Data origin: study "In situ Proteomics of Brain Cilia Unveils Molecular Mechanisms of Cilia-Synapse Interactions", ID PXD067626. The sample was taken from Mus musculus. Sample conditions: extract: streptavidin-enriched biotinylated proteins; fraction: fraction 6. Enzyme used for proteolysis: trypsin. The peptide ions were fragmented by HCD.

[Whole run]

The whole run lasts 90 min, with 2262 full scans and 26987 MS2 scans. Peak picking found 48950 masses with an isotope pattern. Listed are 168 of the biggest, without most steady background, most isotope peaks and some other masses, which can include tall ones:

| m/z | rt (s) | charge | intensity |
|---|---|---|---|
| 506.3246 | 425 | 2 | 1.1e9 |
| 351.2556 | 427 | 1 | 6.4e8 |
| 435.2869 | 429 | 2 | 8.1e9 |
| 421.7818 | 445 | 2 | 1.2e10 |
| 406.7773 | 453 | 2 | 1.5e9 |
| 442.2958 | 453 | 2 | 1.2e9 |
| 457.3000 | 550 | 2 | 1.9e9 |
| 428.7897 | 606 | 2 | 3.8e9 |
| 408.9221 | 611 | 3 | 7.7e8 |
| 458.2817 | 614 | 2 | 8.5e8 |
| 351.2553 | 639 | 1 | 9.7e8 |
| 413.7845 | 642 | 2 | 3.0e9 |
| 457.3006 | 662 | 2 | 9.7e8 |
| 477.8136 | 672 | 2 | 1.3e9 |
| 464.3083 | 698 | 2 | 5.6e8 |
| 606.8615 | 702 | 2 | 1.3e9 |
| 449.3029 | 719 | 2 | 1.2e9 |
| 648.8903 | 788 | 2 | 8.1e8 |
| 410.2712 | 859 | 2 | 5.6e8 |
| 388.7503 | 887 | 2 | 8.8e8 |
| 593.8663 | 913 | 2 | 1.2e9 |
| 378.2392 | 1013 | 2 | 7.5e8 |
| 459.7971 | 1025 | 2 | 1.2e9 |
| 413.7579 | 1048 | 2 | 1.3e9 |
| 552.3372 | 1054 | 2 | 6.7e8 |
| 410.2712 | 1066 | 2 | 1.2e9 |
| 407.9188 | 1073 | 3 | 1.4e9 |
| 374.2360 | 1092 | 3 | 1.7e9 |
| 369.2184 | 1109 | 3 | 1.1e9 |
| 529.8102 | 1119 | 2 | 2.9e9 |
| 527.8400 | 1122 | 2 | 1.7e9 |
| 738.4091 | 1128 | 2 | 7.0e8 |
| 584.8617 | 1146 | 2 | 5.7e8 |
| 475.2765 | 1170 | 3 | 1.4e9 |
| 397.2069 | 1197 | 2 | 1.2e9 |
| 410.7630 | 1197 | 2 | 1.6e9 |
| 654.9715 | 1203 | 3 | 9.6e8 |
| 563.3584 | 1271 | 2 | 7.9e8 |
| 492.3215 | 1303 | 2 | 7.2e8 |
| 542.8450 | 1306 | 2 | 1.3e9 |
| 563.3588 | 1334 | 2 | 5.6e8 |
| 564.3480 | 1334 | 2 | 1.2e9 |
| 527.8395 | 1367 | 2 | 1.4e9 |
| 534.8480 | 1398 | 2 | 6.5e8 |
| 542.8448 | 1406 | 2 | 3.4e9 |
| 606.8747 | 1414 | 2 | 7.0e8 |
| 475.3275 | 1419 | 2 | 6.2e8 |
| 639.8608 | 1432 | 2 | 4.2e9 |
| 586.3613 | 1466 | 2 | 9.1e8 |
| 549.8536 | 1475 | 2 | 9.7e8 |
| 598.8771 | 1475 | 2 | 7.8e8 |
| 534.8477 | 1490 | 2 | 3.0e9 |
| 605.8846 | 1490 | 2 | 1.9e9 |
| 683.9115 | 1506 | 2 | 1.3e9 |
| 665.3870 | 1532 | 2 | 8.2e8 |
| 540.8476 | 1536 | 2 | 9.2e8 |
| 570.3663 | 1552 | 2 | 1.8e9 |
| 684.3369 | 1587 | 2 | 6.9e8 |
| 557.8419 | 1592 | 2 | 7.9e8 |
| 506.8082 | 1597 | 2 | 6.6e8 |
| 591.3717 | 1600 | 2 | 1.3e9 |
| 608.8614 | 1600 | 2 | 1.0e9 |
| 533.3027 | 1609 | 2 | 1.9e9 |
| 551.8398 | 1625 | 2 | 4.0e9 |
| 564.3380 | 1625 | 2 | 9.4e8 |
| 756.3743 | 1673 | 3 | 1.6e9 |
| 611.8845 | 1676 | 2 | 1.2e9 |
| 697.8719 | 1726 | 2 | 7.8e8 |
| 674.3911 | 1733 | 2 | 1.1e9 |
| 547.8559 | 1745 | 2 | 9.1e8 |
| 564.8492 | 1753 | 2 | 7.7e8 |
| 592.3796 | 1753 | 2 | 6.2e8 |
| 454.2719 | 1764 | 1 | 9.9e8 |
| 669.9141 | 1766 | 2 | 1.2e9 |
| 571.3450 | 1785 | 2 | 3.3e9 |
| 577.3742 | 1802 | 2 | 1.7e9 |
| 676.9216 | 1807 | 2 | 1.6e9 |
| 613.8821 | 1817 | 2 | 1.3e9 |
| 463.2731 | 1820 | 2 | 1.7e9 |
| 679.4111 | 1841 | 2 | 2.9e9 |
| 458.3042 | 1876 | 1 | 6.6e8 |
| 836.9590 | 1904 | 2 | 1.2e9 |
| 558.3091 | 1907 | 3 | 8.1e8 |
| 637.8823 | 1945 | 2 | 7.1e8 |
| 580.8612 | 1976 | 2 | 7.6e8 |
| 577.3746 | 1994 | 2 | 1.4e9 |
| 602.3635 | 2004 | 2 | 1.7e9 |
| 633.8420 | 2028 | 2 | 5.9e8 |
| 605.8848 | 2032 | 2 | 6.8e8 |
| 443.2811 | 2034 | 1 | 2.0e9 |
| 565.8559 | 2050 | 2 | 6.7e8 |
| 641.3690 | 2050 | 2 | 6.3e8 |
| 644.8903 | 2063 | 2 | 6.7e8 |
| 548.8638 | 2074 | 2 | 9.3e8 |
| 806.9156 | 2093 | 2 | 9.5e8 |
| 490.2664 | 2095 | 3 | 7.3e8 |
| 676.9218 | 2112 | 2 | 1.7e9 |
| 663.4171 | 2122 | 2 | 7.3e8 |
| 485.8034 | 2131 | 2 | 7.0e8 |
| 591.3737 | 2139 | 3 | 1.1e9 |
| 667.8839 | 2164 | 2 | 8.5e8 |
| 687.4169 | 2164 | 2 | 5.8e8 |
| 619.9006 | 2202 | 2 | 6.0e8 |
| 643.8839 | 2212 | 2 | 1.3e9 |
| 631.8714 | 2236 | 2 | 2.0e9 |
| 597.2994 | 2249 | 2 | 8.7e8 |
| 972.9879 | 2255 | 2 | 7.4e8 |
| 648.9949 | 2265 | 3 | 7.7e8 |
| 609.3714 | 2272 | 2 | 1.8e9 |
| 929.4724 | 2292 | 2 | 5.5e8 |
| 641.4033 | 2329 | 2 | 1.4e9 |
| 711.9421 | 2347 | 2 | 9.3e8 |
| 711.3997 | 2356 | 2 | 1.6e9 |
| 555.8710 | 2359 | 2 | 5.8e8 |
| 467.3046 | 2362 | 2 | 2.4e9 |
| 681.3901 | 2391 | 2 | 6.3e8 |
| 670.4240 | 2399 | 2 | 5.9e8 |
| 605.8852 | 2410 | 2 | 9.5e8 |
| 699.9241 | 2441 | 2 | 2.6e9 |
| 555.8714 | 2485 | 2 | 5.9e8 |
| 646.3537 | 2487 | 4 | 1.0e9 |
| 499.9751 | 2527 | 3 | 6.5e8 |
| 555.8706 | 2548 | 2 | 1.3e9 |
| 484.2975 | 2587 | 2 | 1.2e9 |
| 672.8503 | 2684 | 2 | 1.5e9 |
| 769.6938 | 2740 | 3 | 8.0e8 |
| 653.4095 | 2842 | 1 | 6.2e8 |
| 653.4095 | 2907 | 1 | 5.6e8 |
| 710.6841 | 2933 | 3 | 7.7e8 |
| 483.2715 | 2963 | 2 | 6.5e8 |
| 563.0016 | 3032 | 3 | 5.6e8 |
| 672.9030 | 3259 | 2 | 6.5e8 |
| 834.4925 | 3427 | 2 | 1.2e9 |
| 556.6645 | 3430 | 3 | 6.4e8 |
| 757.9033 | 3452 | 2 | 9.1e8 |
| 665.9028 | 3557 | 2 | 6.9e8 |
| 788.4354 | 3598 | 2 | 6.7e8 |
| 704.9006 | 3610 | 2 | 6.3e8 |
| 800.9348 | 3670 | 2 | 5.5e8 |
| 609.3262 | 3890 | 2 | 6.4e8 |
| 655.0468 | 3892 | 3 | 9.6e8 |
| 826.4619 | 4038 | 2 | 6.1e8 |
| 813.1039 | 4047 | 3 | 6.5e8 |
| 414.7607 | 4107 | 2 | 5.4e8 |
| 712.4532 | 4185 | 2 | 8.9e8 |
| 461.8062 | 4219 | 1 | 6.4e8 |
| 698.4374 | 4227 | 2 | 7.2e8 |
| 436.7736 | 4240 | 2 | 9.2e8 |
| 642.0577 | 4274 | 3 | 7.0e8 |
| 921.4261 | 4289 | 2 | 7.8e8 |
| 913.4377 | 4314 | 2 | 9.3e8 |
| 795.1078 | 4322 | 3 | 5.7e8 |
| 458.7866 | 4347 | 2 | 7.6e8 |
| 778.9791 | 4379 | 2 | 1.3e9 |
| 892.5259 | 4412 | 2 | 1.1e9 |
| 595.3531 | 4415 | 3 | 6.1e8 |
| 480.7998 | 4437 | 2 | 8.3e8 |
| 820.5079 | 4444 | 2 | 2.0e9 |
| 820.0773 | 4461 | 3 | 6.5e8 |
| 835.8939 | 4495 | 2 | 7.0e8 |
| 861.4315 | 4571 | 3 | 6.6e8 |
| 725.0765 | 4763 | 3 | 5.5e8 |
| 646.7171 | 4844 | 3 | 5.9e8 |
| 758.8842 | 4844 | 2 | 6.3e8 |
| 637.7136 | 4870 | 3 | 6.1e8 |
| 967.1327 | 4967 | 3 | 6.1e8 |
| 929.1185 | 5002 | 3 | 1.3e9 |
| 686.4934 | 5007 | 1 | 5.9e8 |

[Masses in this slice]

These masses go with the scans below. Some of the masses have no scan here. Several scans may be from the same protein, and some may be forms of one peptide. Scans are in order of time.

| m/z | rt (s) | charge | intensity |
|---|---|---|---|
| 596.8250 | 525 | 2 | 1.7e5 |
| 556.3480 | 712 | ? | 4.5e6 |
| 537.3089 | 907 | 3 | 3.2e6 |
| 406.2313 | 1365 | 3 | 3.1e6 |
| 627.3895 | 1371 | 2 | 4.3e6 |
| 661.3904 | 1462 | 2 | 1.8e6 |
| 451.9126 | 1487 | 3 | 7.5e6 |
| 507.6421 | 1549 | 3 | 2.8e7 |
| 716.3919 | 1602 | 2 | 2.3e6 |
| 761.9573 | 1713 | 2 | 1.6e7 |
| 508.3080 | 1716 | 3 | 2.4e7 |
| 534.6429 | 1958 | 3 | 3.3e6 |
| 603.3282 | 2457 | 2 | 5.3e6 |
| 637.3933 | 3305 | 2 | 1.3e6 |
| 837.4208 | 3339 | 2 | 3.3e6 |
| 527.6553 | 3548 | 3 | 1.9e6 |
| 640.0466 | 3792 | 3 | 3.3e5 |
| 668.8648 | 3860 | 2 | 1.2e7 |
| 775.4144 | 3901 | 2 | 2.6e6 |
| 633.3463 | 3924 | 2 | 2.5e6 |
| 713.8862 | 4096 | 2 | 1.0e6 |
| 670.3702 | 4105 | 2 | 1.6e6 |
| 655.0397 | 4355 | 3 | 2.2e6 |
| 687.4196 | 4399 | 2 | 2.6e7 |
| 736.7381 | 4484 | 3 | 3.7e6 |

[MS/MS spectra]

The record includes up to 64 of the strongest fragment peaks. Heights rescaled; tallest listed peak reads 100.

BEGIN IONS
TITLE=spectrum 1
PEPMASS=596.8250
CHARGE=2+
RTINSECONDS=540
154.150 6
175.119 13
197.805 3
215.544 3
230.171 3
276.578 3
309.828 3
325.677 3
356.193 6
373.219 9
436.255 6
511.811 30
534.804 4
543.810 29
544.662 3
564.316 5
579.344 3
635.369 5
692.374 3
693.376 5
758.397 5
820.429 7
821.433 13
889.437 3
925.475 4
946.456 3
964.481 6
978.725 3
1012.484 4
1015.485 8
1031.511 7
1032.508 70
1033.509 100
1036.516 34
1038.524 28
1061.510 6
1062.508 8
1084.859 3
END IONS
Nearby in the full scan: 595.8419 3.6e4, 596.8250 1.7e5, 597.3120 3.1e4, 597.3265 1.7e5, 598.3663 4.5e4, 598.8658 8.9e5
Peptide: [TMTpro]-MQQQPTR, 0.45 / another sequence or form, 0.55
From: ATP-binding cassette sub-family F member 3 (Abcf3, Q8K268), if the peptide is right
Fragment ions: 175.119 y1; 356.193 y3-NH3; 373.219 y3; 436.255 b1; 564.316 b2; 692.374 b3; 820.429 b4

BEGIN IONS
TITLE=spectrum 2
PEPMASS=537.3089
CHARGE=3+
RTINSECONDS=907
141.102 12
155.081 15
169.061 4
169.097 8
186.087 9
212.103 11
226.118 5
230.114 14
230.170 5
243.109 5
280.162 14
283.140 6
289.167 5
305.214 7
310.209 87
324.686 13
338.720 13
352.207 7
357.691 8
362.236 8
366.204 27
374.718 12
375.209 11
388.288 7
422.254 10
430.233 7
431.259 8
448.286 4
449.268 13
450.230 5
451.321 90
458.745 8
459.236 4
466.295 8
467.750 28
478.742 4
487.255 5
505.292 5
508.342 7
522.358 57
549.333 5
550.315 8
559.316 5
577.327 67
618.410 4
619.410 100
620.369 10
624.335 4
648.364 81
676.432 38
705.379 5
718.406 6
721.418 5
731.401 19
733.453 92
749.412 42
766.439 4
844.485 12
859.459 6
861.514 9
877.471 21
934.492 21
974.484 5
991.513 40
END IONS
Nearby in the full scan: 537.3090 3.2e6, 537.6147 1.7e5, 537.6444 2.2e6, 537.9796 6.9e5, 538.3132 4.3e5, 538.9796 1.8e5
Peptide: [TMTpro]-GSQATQGGPAK[TMTpro], 0.99
From: Calcium/calmodulin-dependent protein kinase kinase 1 (Camkk1, Q8VBY2)
Fragment ions: 141.102 internal PA-CO; 155.081 internal GP; 169.097 internal PA; 186.087 internal QG; 212.103 internal GGP; 226.118 internal GPA; 230.114 internal TQ; 243.109 internal QGG; 283.140 internal GGPA; 305.214 intact tag; 310.209 y3²⁺; 338.720 y4²⁺; 362.236 b1; 431.259 y6²⁺; 449.268 b2; 451.321 y1; 522.358 y2; 549.333 a3; 559.316 b3-H2O; 577.327 b3; 619.410 y3; 620.369 a4; 648.364 b4; 676.432 y4; 721.418 a5; 731.401 b5-H2O; 733.453 y5; 749.412 b5; 844.485 y6-NH3; 859.459 b6-H2O; 861.514 y6; 877.471 b6; 934.492 b7; 974.484 b8-NH3; 991.513 b8

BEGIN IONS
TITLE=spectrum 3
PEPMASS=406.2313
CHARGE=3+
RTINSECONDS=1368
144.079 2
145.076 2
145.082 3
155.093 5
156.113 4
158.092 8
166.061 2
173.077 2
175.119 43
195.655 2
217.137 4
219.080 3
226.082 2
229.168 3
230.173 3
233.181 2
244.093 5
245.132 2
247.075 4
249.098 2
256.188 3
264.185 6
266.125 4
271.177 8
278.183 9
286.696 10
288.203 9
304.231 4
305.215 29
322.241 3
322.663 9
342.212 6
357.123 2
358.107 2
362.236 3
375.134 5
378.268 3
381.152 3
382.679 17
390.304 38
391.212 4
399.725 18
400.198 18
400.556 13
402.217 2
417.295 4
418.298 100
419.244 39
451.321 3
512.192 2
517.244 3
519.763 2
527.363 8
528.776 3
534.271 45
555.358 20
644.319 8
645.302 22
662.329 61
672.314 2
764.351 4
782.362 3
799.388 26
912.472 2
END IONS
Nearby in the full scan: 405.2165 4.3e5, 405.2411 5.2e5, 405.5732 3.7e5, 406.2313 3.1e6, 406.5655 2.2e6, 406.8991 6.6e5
Peptide: [TMTpro]-IHQDMIR, 0.98
From: Proteasome activator complex subunit 4 (Psme4, Q5SSW2)
Fragment ions: 158.092 y1-NH3; 175.119 y1; 217.137 internal MI-CO; 219.080 internal DM-CO; 244.093 internal QD; 245.132 internal MI; 247.075 internal DM; 266.125 internal HQ; 271.177 y2-NH3; 278.183 b2²⁺; 288.203 y2; 305.215 intact tag; 322.663 y5-H2O²⁺; 342.212 b3²⁺; 375.134 internal QDM; 381.152 internal HQD; 390.304 a1; 391.212 b4-NH3²⁺; 399.725 b4²⁺; 400.198 y6²⁺; 400.556 parent-NH3³⁺; 402.217 y3-NH3; 418.298 b1; 419.244 y3; 512.192 internal HQDM; 517.244 y4-NH3; 527.363 a2; 534.271 y4; 555.358 b2; 644.319 y5-H2O; 645.302 y5-NH3; 662.329 y5; 782.362 y6-NH3; 799.388 y6

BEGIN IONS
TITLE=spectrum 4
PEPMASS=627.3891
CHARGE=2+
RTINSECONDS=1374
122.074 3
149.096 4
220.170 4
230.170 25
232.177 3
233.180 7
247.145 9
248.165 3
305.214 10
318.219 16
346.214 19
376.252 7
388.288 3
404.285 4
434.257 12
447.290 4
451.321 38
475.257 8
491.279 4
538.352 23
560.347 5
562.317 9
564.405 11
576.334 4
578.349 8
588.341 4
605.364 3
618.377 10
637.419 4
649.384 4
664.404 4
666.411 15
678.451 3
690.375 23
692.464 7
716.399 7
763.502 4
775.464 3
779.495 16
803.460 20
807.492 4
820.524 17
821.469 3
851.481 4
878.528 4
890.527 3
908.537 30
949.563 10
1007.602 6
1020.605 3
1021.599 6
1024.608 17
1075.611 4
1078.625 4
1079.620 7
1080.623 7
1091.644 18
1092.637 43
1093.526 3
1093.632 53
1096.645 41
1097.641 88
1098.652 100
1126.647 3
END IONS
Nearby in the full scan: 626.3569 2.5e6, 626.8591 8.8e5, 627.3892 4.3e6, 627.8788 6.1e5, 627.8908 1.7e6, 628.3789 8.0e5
Peptide: [TMTpro]-AADAGLK[TMTpro], 0.40 / another sequence or form, 0.60
From: a variant or close relative of Rap guanine nucleotide exchange factor 2 (Rapgef2, Q8CHG7), if the peptide is right
Fragment ions: 305.214 intact tag; 376.252 b1; 447.290 b2; 451.321 y1; 562.317 b3; 564.405 y2; 690.375 b5; 692.464 y4; 775.464 a6; 803.460 b6; 807.492 y5; 878.528 y6

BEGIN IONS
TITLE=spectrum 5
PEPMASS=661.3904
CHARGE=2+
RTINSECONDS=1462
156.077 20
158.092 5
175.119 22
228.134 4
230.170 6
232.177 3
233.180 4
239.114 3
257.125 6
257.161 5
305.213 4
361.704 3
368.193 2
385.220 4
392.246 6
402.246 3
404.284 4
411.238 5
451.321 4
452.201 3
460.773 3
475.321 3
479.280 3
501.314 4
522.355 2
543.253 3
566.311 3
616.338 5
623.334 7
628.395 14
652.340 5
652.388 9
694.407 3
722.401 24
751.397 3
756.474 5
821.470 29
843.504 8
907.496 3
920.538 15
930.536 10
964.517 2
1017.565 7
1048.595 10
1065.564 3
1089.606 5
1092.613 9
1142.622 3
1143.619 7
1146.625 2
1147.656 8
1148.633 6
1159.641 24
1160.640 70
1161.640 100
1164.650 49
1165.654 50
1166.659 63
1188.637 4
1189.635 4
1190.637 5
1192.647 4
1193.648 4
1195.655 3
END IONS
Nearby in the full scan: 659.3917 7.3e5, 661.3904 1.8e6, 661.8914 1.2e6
Peptide: [TMTpro]-SSSGVVVQVR, 0.99
From: Protein stum homolog (Stum, Q0VBF8)
Fragment ions: 158.092 y1-NH3; 175.119 y1; 257.161 y2-NH3; 305.213 intact tag; 385.220 y3-NH3; 392.246 b1; 402.246 y3; 479.280 b2; 501.314 y4; 566.311 b3; 623.334 b4; 652.388 parent-H2O²⁺; 694.407 a5; 722.401 b5; 756.474 y7; 821.470 b6; 843.504 y8; 920.538 b7; 930.536 y9; 1048.595 b8; 1147.656 b9

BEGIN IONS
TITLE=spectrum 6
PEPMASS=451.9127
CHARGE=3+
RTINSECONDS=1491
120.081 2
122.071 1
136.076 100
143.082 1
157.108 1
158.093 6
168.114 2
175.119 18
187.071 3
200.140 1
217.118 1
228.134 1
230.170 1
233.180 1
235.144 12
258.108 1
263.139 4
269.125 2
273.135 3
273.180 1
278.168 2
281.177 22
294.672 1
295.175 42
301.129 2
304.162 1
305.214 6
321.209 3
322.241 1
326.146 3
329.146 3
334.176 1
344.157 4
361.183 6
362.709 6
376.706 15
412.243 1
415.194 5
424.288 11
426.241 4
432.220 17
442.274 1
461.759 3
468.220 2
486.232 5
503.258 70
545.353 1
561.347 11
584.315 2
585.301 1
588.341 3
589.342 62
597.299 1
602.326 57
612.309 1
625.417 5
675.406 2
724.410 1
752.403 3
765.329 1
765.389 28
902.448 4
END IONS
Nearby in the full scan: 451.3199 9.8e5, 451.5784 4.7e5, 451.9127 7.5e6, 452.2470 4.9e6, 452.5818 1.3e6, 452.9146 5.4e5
Peptide: [TMTpro]-FHYVAAGER, 0.99
From: Epoxide hydrolase 4 (Ephx4, Q6IE26)
Fragment ions: 120.081 imm(F); 136.076 imm(Y); 143.082 internal AA; 157.108 y1-H2O; 158.093 y1-NH3; 175.119 y1; 187.071 internal GE; 235.144 internal YV-CO; 258.108 internal AGE; 263.139 internal YV; 273.135 internal HY-CO; 295.175 b2²⁺; 301.129 internal HY; 304.162 y2; 305.214 intact tag; 329.146 internal AAGE; 334.176 internal YVA; 344.157 y3-NH3; 361.183 y3; 376.706 b3²⁺; 415.194 y4-NH3; 424.288 a1; 426.241 b4²⁺; 432.220 y4; 461.759 b5²⁺; 486.232 y5-NH3; 503.258 y5; 561.347 a2; 584.315 y6-H2O; 585.301 y6-NH3; 589.342 b2; 602.326 y6; 724.410 a3; 752.403 b3; 765.389 y7; 902.448 y8

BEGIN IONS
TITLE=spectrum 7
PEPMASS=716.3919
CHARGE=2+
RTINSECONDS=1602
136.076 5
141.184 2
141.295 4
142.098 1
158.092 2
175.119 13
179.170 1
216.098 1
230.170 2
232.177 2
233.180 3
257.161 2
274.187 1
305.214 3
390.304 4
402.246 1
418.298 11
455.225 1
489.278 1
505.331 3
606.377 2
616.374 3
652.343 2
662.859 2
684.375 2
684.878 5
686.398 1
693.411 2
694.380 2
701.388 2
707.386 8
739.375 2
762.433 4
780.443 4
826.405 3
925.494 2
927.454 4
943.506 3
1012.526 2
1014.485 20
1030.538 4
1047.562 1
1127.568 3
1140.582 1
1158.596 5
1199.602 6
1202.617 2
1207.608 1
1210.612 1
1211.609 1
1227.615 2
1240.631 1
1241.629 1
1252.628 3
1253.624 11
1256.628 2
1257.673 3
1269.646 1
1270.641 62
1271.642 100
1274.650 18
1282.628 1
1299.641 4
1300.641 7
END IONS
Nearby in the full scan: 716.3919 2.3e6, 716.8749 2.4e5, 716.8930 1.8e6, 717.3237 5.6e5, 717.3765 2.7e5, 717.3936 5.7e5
Peptide: [TMTpro]-LSTSSYSQVR, 0.99
From: Proteasome activator complex subunit 4 (Psme4, Q5SSW2)
Fragment ions: 136.076 imm(Y); 158.092 y1-NH3; 175.119 y1; 257.161 y2-NH3; 274.187 y2; 305.214 intact tag; 390.304 a1; 402.246 y3; 418.298 b1; 455.225 y8-H2O²⁺; 489.278 y4; 505.331 b2; 606.377 b3; 652.343 y5; 693.411 b4; 707.386 parent-H2O²⁺; 739.375 y6; 762.433 b5-H2O; 780.443 b5; 826.405 y7; 925.494 b6-H2O; 927.454 y8; 943.506 b6; 1012.526 b7-H2O; 1014.485 y9; 1030.538 b7; 1140.582 b8-H2O; 1158.596 b8; 1240.631 b9-NH3; 1241.629 b9-NH3 iso1; 1257.673 b9

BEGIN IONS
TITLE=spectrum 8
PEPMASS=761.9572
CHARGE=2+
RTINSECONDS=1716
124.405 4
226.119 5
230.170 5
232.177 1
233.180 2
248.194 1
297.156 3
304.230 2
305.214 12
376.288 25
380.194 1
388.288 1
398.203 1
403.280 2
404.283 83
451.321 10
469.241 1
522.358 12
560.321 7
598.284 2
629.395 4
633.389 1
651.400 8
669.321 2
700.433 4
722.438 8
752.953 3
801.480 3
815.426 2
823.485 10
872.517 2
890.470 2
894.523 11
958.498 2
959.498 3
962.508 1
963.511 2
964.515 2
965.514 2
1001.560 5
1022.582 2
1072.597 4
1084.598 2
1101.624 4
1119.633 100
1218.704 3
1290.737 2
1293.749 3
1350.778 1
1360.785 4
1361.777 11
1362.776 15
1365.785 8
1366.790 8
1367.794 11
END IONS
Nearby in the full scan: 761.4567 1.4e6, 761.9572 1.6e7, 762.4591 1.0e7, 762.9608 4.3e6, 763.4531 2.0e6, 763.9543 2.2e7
Peptide: [TMTpro]-VPQATAEAK[TMTpro], 0.99
From: Cell cycle exit and neuronal differentiation protein 1 (Cend1, Q9JKC6)
Fragment ions: 226.119 internal PQ; 297.156 internal PQA; 305.214 intact tag; 376.288 a1; 398.203 internal PQAT; 404.283 b1; 451.321 y1; 469.241 internal PQATA; 522.358 y2; 560.321 y8²⁺; 598.284 internal PQATAE; 629.395 b3; 633.389 y3-H2O; 651.400 y3; 700.433 b4; 722.438 y4; 752.953 parent-H2O²⁺; 801.480 b5; 823.485 y5; 872.517 b6; 894.523 y6; 1001.560 b7; 1022.582 y7; 1072.597 b8; 1101.624 y8-H2O; 1119.633 y8

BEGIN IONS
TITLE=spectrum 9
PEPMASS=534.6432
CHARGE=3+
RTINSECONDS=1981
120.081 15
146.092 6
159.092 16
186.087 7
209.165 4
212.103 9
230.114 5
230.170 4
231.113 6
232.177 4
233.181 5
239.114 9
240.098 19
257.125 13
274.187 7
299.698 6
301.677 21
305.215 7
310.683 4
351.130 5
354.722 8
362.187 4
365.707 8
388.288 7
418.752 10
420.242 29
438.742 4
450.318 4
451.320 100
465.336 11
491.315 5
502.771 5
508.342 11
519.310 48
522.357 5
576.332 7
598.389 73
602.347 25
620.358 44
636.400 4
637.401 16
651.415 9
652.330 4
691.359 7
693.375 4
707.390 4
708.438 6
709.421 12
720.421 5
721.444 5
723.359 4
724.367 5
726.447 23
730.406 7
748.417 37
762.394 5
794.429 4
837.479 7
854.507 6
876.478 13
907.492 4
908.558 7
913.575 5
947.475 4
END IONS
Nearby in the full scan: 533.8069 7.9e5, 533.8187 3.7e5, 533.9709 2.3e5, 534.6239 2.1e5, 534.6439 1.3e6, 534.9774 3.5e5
Peptide: [TMTpro]-DVTQQQFK[TMTpro], 0.99
From: Proteasome activator complex subunit 4 (Psme4, Q5SSW2)
Fragment ions: 120.081 imm(F); 212.103 internal TQ-H2O; 230.114 internal TQ; 257.125 internal QQ; 299.698 y2²⁺; 305.215 intact tag; 420.242 b1; 451.320 y1; 491.315 a2; 519.310 b2; 598.389 y2; 602.347 b3-H2O; 620.358 b3; 708.438 y3-H2O; 709.421 y3-NH3; 720.421 a4; 726.447 y3; 730.406 b4-H2O; 748.417 b4; 837.479 y4-NH3; 854.507 y4; 876.478 b5

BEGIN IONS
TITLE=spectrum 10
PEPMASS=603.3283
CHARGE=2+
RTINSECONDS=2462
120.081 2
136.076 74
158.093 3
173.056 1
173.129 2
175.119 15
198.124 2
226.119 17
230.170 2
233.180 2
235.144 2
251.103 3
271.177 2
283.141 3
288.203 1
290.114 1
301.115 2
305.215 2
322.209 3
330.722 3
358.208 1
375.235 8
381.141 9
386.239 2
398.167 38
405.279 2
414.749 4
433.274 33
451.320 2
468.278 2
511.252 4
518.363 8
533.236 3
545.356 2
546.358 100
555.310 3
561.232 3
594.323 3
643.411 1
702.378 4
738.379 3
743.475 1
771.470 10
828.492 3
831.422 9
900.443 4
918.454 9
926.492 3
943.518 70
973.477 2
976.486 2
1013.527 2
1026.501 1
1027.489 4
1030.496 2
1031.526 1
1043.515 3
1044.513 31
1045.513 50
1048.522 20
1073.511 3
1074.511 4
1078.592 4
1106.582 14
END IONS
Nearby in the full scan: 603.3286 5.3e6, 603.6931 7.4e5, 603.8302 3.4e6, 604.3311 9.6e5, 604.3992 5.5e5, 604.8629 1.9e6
Peptide: [TMTpro]-YSFESIR, 0.99
From: Volume-regulated anion channel subunit LRRC8A (Lrrc8a, Q80WG5)
Fragment ions: 120.081 imm(F); 136.076 imm(Y); 158.093 y1-NH3; 175.119 y1; 271.177 y2-NH3; 288.203 y2; 305.215 intact tag; 358.208 y3-NH3; 375.235 y3; 468.278 b1; 555.310 b2; 594.323 parent-H2O²⁺; 702.378 b3; 738.379 y6; 831.422 b4; 900.443 b5-H2O; 918.454 b5; 1013.527 b6-H2O

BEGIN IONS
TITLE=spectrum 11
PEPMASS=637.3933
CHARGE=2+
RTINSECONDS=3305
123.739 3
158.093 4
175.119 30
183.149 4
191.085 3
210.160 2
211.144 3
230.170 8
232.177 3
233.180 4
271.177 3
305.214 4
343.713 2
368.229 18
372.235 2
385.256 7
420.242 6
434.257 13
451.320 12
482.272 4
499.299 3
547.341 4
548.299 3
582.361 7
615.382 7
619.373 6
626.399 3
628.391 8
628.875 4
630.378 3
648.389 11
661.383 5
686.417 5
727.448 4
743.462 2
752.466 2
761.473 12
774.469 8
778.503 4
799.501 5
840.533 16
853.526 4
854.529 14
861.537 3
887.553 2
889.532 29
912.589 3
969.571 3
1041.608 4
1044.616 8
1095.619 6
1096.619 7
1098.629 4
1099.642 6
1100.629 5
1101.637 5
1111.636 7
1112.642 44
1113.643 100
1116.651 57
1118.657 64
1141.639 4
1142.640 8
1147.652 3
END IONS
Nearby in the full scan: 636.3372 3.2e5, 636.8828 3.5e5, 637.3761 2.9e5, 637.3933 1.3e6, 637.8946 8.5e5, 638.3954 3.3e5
Peptide: [TMTpro]-ELTLQPLR, 0.99
From: Uroporphyrinogen decarboxylase (Urod, P70697)
Fragment ions: 158.093 y1-NH3; 175.119 y1; 271.177 y2-NH3; 305.214 intact tag; 368.229 y3-NH3; 385.256 y3; 434.257 b1; 547.341 b2; 626.399 y5; 628.391 parent-H2O²⁺; 628.875 parent-NH3²⁺; 630.378 b3-H2O; 648.389 b3; 727.448 y6; 743.462 b4-H2O; 761.473 b4; 840.533 y7; 861.537 a5; 889.532 b5

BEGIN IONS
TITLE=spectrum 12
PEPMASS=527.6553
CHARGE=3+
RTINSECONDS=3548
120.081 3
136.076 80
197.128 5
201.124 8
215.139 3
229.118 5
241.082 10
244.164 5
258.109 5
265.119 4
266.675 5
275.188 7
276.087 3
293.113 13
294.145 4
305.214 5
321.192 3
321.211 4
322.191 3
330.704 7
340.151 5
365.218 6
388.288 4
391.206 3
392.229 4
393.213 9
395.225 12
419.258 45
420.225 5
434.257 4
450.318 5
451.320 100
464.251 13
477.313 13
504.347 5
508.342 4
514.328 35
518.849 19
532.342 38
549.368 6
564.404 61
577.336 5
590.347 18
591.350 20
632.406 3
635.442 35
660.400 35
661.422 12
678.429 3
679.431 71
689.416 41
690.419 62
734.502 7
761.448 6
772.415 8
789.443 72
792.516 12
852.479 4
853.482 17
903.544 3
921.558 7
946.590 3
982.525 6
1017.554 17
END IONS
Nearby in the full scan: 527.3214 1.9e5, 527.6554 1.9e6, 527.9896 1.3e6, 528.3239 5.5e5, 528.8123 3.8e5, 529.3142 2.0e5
Peptide: [TMTpro]-NLQEIDLK[TMTpro], 0.98
From: Volume-regulated anion channel subunit LRRC8A (Lrrc8a, Q80WG5) (or a close relative)
Fragment ions: 201.124 internal ID-CO; 229.118 internal ID; 258.109 internal QE; 305.214 intact tag; 419.258 b1; 451.320 y1; 504.347 a2; 514.328 b2-H2O; 532.342 b2; 564.404 y2; 632.406 a3; 660.400 b3; 661.422 y3-H2O; 679.431 y3; 761.448 a4; 772.415 b4-NH3; 789.443 b4; 792.516 y4; 903.544 y5-H2O; 921.558 y5; 1017.554 b6

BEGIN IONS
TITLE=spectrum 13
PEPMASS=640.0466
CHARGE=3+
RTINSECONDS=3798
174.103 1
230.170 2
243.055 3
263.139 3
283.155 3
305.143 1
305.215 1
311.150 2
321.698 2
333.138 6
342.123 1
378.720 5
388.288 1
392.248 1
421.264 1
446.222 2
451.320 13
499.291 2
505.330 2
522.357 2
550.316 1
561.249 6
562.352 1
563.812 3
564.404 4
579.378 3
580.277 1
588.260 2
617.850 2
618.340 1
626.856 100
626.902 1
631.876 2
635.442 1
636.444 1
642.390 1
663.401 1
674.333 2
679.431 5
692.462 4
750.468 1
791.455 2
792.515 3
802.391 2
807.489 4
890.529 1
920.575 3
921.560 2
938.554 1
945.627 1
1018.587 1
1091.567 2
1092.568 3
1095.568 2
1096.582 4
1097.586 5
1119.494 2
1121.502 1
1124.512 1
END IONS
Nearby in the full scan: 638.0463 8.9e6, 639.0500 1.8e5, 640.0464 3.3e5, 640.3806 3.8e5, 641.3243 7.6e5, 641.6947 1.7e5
Against scan 12, this peptide measures about 337.17 Da heavier. The peaks in common include that scan's y1, y2, y3, y4 and y5.
Peptide: [TMTpro]-SLHNLQEIDLK[TMTpro], 0.99
From: Volume-regulated anion channel subunit LRRC8A (Lrrc8a, Q80WG5)
Fragment ions: 305.215 intact tag; 321.698 b3²⁺; 378.720 b4²⁺; 392.248 b1; 451.320 y1; 499.291 b6²⁺; 505.330 b2; 563.812 b7²⁺; 564.404 y2; 642.390 b3; 679.431 y3; 792.515 y4; 921.560 y5

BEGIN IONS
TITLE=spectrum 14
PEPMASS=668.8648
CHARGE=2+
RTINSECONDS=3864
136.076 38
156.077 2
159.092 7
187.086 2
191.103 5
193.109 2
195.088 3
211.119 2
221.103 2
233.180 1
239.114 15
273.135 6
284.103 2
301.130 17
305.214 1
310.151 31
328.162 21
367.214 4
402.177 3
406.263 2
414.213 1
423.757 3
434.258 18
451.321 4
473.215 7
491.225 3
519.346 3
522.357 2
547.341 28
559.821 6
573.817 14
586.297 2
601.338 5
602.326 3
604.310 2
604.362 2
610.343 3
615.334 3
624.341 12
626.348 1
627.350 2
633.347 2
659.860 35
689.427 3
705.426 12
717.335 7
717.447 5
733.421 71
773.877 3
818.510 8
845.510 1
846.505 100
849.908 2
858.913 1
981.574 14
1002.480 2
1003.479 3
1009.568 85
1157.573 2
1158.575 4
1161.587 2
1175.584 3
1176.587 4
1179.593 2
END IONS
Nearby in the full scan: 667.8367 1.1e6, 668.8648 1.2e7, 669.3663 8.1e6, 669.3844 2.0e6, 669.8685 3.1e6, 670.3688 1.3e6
Peptide: [TMTpro]-ELWLYHTA, 0.99
From: Volume-regulated anion channel subunit LRRC8A (Lrrc8a, Q80WG5)
Fragment ions: 136.076 imm(Y); 159.092 imm(W); 191.103 y2; 211.119 internal HT-CO; 221.103 internal HT-H2O; 239.114 internal HT; 273.135 internal YH-CO; 301.130 internal YH; 305.214 intact tag; 310.151 y3-H2O; 328.162 y3; 402.177 internal YHT; 406.263 a1; 414.213 internal LYH; 434.258 b1; 473.215 y4-H2O; 491.225 y4; 519.346 a2; 547.341 b2; 573.817 b6²⁺; 586.297 y5-H2O; 604.310 y5; 615.334 b7-H2O²⁺; 624.341 b7²⁺; 659.860 parent-H2O²⁺; 705.426 a3; 733.421 b3; 818.510 a4; 846.505 b4; 981.574 a5; 1009.568 b5

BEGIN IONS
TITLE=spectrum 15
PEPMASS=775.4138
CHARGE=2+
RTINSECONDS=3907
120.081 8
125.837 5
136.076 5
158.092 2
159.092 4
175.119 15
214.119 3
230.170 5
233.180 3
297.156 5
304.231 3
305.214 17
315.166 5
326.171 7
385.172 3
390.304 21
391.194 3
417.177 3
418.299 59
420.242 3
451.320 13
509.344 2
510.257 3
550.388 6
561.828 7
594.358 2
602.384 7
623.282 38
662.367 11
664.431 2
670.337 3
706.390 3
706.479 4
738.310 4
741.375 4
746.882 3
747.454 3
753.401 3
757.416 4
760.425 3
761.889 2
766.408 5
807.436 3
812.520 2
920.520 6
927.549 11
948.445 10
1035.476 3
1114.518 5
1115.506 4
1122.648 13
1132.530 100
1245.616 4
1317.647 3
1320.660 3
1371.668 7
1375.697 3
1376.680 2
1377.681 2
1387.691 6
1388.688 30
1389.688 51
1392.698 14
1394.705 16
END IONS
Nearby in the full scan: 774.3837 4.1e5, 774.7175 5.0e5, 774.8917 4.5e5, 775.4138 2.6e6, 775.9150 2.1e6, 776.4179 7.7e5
Peptide: [TMTpro]-LPSPLDMTSER, 0.99
From: Elongation factor-like GTPase 1 (Efl1, Q8C0D5)
Fragment ions: 158.092 y1-NH3; 175.119 y1; 305.214 intact tag; 326.171 internal PLD; 390.304 a1; 391.194 y3; 418.299 b1; 510.257 internal PSPLD; 602.384 b3; 623.282 y5; 738.310 y6; 766.408 parent-H2O²⁺; 812.520 b5; 927.549 b6; 948.445 y8; 1035.476 y9; 1114.518 y10-H2O; 1115.506 y10-NH3; 1132.530 y10

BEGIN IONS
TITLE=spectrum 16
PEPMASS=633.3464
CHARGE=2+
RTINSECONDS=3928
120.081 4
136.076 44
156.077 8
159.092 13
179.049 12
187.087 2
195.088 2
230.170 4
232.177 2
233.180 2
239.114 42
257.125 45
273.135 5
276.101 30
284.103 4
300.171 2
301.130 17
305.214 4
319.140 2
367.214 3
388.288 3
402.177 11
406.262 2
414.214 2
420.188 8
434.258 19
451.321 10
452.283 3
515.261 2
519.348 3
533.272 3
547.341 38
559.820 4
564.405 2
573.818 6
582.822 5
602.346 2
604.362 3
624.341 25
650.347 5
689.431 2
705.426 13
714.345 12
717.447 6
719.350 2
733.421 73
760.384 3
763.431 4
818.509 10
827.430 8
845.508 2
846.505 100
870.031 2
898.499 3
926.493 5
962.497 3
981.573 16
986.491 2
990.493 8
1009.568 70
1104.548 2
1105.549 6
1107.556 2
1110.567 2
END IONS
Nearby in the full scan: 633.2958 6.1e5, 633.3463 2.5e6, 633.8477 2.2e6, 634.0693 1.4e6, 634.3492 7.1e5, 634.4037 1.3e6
Compared with scan 14, the neutral mass is about 71.04 Da lighter. Recurring here: scan 14's b1, b2, b3, b4, b5 and b6²⁺. Moved by the same mass: that scan's y3 to 257.125 (y2 here), y4 to 420.188 (y3 here), y5 to 533.272 (y4 here).
Peptide: [TMTpro]-ELWLYHT, 0.99
From: Volume-regulated anion channel subunit LRRC8A (Lrrc8a, Q80WG5)
Fragment ions: 136.076 imm(Y); 159.092 imm(W); 239.114 y2-H2O; 257.125 y2; 273.135 internal YH-CO; 300.171 internal LW; 301.130 internal YH; 305.214 intact tag; 402.177 y3-H2O; 406.262 a1; 414.214 internal LYH; 420.188 y3; 434.258 b1; 515.261 y4-H2O; 519.348 a2; 533.272 y4; 547.341 b2; 573.818 b6²⁺; 624.341 parent-H2O²⁺; 705.426 a3; 719.350 y5; 733.421 b3; 818.509 a4; 846.505 b4; 981.573 a5; 1009.568 b5

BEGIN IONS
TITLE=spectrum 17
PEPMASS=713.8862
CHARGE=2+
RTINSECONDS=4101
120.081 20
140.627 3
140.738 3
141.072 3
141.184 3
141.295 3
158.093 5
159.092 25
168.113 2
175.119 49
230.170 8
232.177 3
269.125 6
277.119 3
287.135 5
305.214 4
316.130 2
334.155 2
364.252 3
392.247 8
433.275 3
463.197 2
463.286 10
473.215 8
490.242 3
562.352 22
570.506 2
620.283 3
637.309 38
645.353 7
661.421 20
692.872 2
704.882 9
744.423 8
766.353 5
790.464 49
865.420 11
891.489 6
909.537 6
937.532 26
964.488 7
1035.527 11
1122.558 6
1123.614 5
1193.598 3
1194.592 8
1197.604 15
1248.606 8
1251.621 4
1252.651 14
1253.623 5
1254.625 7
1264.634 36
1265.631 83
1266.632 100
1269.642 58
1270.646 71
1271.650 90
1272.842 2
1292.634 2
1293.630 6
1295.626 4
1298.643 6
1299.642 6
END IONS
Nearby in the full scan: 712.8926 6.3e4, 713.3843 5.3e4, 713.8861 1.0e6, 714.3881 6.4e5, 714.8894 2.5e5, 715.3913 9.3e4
Peptide: [TMTpro]-SAVVEFWER, 0.99
From: Sodium- and chloride-dependent GABA transporter 1 (Slc6a1, P31648)
Fragment ions: 120.081 imm(F); 158.093 y1-NH3; 159.092 imm(W); 175.119 y1; 287.135 y2-NH3; 305.214 intact tag; 364.252 a1; 392.247 b1; 463.197 internal EFW; 463.286 b2; 473.215 y3-NH3; 490.242 y3; 562.352 b3; 620.283 y4-NH3; 637.309 y4; 661.421 b4; 704.882 parent-H2O²⁺; 766.353 y5; 790.464 b5; 865.420 y6; 909.537 a6; 937.532 b6; 964.488 y7; 1035.527 y8; 1123.614 b7; 1252.651 b8

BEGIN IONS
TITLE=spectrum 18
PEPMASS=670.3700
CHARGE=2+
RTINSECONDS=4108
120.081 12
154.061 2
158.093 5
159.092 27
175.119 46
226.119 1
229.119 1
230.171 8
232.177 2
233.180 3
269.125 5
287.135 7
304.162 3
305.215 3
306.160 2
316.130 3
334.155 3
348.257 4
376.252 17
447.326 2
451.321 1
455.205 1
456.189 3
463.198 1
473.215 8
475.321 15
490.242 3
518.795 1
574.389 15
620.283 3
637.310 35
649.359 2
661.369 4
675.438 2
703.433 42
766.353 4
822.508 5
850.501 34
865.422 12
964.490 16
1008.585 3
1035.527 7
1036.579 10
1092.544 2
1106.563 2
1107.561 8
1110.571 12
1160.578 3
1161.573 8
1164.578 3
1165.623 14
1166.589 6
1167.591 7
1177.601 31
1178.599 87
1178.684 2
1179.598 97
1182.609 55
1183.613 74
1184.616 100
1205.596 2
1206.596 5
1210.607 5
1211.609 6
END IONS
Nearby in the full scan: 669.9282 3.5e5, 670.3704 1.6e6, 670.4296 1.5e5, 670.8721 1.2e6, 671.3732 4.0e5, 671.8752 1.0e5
Compared with scan 17, the neutral mass is about 87.03 Da lighter. Shared peaks include scan 17's y1, y3, y4, y5, y6 and y7. Moved by the same mass: that scan's b2 to 376.252 (b1 here), b3 to 475.321 (b2 here), b4 to 574.389 (b3 here), b5 to 703.433 (b4 here), b6 to 850.501 (b5 here).
Peptide: [TMTpro]-AVVEFWER, 0.99
From: Sodium- and chloride-dependent GABA transporter 1 (Slc6a1, P31648)
Fragment ions: 120.081 imm(F); 158.093 y1-NH3; 159.092 imm(W); 175.119 y1; 287.135 y2-NH3; 304.162 y2; 305.215 intact tag; 348.257 a1; 376.252 b1; 447.326 a2; 463.198 internal EFW; 473.215 y3-NH3; 475.321 b2; 490.242 y3; 574.389 b3; 620.283 y4-NH3; 637.310 y4; 661.369 parent-H2O²⁺; 675.438 a4; 703.433 b4; 766.353 y5; 822.508 a5; 850.501 b5; 865.422 y6; 964.490 y7; 1008.585 a6; 1036.579 b6; 1165.623 b7

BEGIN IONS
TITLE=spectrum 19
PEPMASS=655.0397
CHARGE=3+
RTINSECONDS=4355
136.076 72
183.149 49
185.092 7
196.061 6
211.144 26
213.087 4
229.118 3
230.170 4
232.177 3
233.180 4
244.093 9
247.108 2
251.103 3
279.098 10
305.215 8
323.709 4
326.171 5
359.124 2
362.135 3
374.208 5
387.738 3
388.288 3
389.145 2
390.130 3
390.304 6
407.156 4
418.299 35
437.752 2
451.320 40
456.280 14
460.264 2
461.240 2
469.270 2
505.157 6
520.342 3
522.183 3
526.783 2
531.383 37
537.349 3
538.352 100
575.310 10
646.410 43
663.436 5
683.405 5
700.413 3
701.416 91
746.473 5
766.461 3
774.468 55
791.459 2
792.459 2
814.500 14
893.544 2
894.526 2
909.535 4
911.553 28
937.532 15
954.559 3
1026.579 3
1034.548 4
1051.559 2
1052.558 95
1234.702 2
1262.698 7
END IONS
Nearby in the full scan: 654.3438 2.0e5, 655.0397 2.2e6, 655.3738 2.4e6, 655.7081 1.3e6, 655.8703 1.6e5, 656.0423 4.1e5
Peptide: [TMTpro]-LIDQYDPLYSK[TMTpro], 0.99
From: Volume-regulated anion channel subunit LRRC8A (Lrrc8a, Q80WG5)
Fragment ions: 136.076 imm(Y); 183.149 internal PL-CO; 185.092 internal DP-CO; 211.144 internal PL; 213.087 internal DP; 229.118 internal ID; 244.093 internal DQ; 251.103 internal YS; 279.098 internal YD; 305.215 intact tag; 326.171 internal DPL; 374.208 internal PLY; 390.304 a1; 407.156 internal DQY; 418.299 b1; 451.320 y1; 456.280 y5²⁺; 461.240 internal PLYS; 520.342 y2-H2O; 522.183 internal DQYD; 531.383 b2; 538.352 y2; 646.410 b3; 683.405 y3-H2O; 701.416 y3; 746.473 a4; 774.468 b4; 814.500 y4; 893.544 y5-H2O; 894.526 y5-NH3; 909.535 a5; 911.553 y5; 937.532 b5; 1026.579 y6; 1034.548 b6-H2O; 1052.558 b6; 1234.702 a8; 1262.698 b8

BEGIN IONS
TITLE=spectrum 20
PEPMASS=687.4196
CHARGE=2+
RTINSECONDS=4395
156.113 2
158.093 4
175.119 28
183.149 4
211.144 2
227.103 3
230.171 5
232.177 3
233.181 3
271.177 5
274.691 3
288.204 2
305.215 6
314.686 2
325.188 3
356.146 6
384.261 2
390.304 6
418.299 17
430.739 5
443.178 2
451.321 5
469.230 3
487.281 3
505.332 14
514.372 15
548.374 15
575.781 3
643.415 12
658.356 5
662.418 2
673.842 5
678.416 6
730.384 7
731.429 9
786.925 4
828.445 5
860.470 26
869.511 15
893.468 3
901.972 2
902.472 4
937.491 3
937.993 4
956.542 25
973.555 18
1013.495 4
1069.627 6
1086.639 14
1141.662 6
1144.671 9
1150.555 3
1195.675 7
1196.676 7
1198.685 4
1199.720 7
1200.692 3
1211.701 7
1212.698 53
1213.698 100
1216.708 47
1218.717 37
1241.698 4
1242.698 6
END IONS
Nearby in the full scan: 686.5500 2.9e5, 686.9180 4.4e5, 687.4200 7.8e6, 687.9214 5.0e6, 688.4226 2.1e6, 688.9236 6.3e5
Peptide: [TMTpro]-LSPEELLLR, 0.99
From: Plastin-3 (Pls3, Q99K51) (or a close relative)
Fragment ions: 158.093 y1-NH3; 175.119 y1; 271.177 y2-NH3; 288.204 y2; 305.215 intact tag; 356.146 internal PEE; 384.261 y3-NH3; 390.304 a1; 418.299 b1; 443.178 internal SPEE; 469.230 internal PEEL; 505.332 b2; 514.372 y4; 643.415 y5; 678.416 parent-H2O²⁺; 731.429 b4; 860.470 b5; 869.511 y7; 956.542 y8; 973.555 b6; 1086.639 b7; 1199.720 b8

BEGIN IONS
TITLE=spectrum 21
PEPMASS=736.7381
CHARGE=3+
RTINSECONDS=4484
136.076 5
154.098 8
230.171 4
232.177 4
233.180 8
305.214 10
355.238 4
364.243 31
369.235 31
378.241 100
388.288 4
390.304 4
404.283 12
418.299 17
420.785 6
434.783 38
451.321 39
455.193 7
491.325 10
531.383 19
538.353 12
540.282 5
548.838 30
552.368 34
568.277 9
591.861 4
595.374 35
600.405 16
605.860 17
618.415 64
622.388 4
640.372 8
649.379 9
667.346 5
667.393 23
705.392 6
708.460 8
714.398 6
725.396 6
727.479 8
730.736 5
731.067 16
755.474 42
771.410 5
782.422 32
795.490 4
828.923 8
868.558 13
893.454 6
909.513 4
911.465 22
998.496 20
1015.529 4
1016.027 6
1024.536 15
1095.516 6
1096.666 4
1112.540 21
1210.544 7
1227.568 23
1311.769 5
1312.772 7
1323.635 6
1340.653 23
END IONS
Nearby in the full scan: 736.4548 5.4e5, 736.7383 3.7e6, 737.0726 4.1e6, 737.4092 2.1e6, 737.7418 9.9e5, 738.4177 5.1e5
Peptide: [TMTpro]-LLSHILDNSEDDTK[TMTpro], 0.99
From: Proteasome activator complex subunit 4 (Psme4, Q5SSW2)
Fragment ions: 305.214 intact tag; 369.235 b4-H2O²⁺; 378.241 b4²⁺; 390.304 a1; 418.299 b1; 434.783 b5²⁺; 451.321 y1; 491.325 b6²⁺; 531.383 b2; 548.838 b7²⁺; 552.368 y2; 600.405 b3-H2O; 605.860 b8²⁺; 618.415 b3; 640.372 b9-H2O²⁺; 649.379 b9²⁺; 667.393 y3; 727.479 a4; 730.736 parent-H2O³⁺; 731.067 parent-NH3³⁺; 755.474 b4; 771.410 b11²⁺; 782.422 y4; 828.923 b12²⁺; 868.558 b5; 893.454 y5-H2O; 911.465 y5; 998.496 y6; 1095.516 y7-NH3; 1096.666 b7; 1112.540 y7; 1210.544 y8-NH3; 1227.568 y8; 1323.635 y9-NH3; 1340.653 y9

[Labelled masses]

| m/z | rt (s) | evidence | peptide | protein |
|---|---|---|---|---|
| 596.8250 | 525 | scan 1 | [TMTpro]-MQQQPTR (only a guess) | Abcf3, if the peptide is right |
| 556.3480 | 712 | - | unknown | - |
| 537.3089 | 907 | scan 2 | [TMTpro]-GSQATQGGPAK[TMTpro] | Camkk1 |
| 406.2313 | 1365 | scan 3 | [TMTpro]-IHQDMIR | Psme4 |
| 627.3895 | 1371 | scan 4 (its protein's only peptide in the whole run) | [TMTpro]-AADAGLK[TMTpro] (only a guess) | a variant or close relative of Rapgef2, if the peptide is right (rests on one peptide) |
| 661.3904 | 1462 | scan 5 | [TMTpro]-SSSGVVVQVR | Stum |
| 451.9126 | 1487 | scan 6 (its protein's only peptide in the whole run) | [TMTpro]-FHYVAAGER | Ephx4 (rests on one peptide) |
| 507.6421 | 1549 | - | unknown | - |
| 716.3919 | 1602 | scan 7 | [TMTpro]-LSTSSYSQVR | Psme4 |
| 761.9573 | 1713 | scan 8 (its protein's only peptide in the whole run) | [TMTpro]-VPQATAEAK[TMTpro] | Cend1 (rests on one peptide) |
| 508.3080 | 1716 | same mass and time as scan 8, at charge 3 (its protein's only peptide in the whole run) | [TMTpro]-VPQATAEAK[TMTpro] | Cend1 (rests on one peptide) |
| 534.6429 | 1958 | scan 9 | [TMTpro]-DVTQQQFK[TMTpro] | Psme4 |
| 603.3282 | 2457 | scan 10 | [TMTpro]-YSFESIR | Lrrc8a |
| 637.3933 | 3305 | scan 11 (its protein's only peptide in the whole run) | [TMTpro]-ELTLQPLR | Urod (rests on one peptide) |
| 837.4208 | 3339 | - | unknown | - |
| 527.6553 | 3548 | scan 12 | [TMTpro]-NLQEIDLK[TMTpro] | Lrrc8a (or a close relative) |
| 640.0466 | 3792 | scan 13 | [TMTpro]-SLHNLQEIDLK[TMTpro] | Lrrc8a |
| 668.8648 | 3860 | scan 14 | [TMTpro]-ELWLYHTA | Lrrc8a |
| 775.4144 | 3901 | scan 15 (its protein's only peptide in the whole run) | [TMTpro]-LPSPLDMTSER | Efl1 (rests on one peptide) |
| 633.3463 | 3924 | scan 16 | [TMTpro]-ELWLYHT | Lrrc8a |
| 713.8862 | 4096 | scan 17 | [TMTpro]-SAVVEFWER | Slc6a1 |
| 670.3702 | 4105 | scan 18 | [TMTpro]-AVVEFWER | Slc6a1 |
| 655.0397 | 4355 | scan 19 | [TMTpro]-LIDQYDPLYSK[TMTpro] | Lrrc8a |
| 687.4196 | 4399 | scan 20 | [TMTpro]-LSPEELLLR | Pls3 (or a close relative) |
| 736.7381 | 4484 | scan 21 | [TMTpro]-LLSHILDNSEDDTK[TMTpro] | Psme4 |

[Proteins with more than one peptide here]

- Scans 3, 7, 9 and 21: 4 peptides of Proteasome activator complex subunit 4 (Psme4, Q5SSW2). These scans cover residues 875-888, 963-969, 974-983 and 1018-1025 of its 1843 residues.
- Scans 10, 12, 13, 14, 16 and 19: 6 peptides of Volume-regulated anion channel subunit LRRC8A (Lrrc8a, Q80WG5). These scans cover residues 351-357, 378-388, 473-480 and 612-622 of its 810 residues. 1 of the peptides could also come from a close relative.
- Scans 17 and 18: 2 peptides of Sodium- and chloride-dependent GABA transporter 1 (Slc6a1, P31648). These scans cover residues 187-195 of its 599 residues.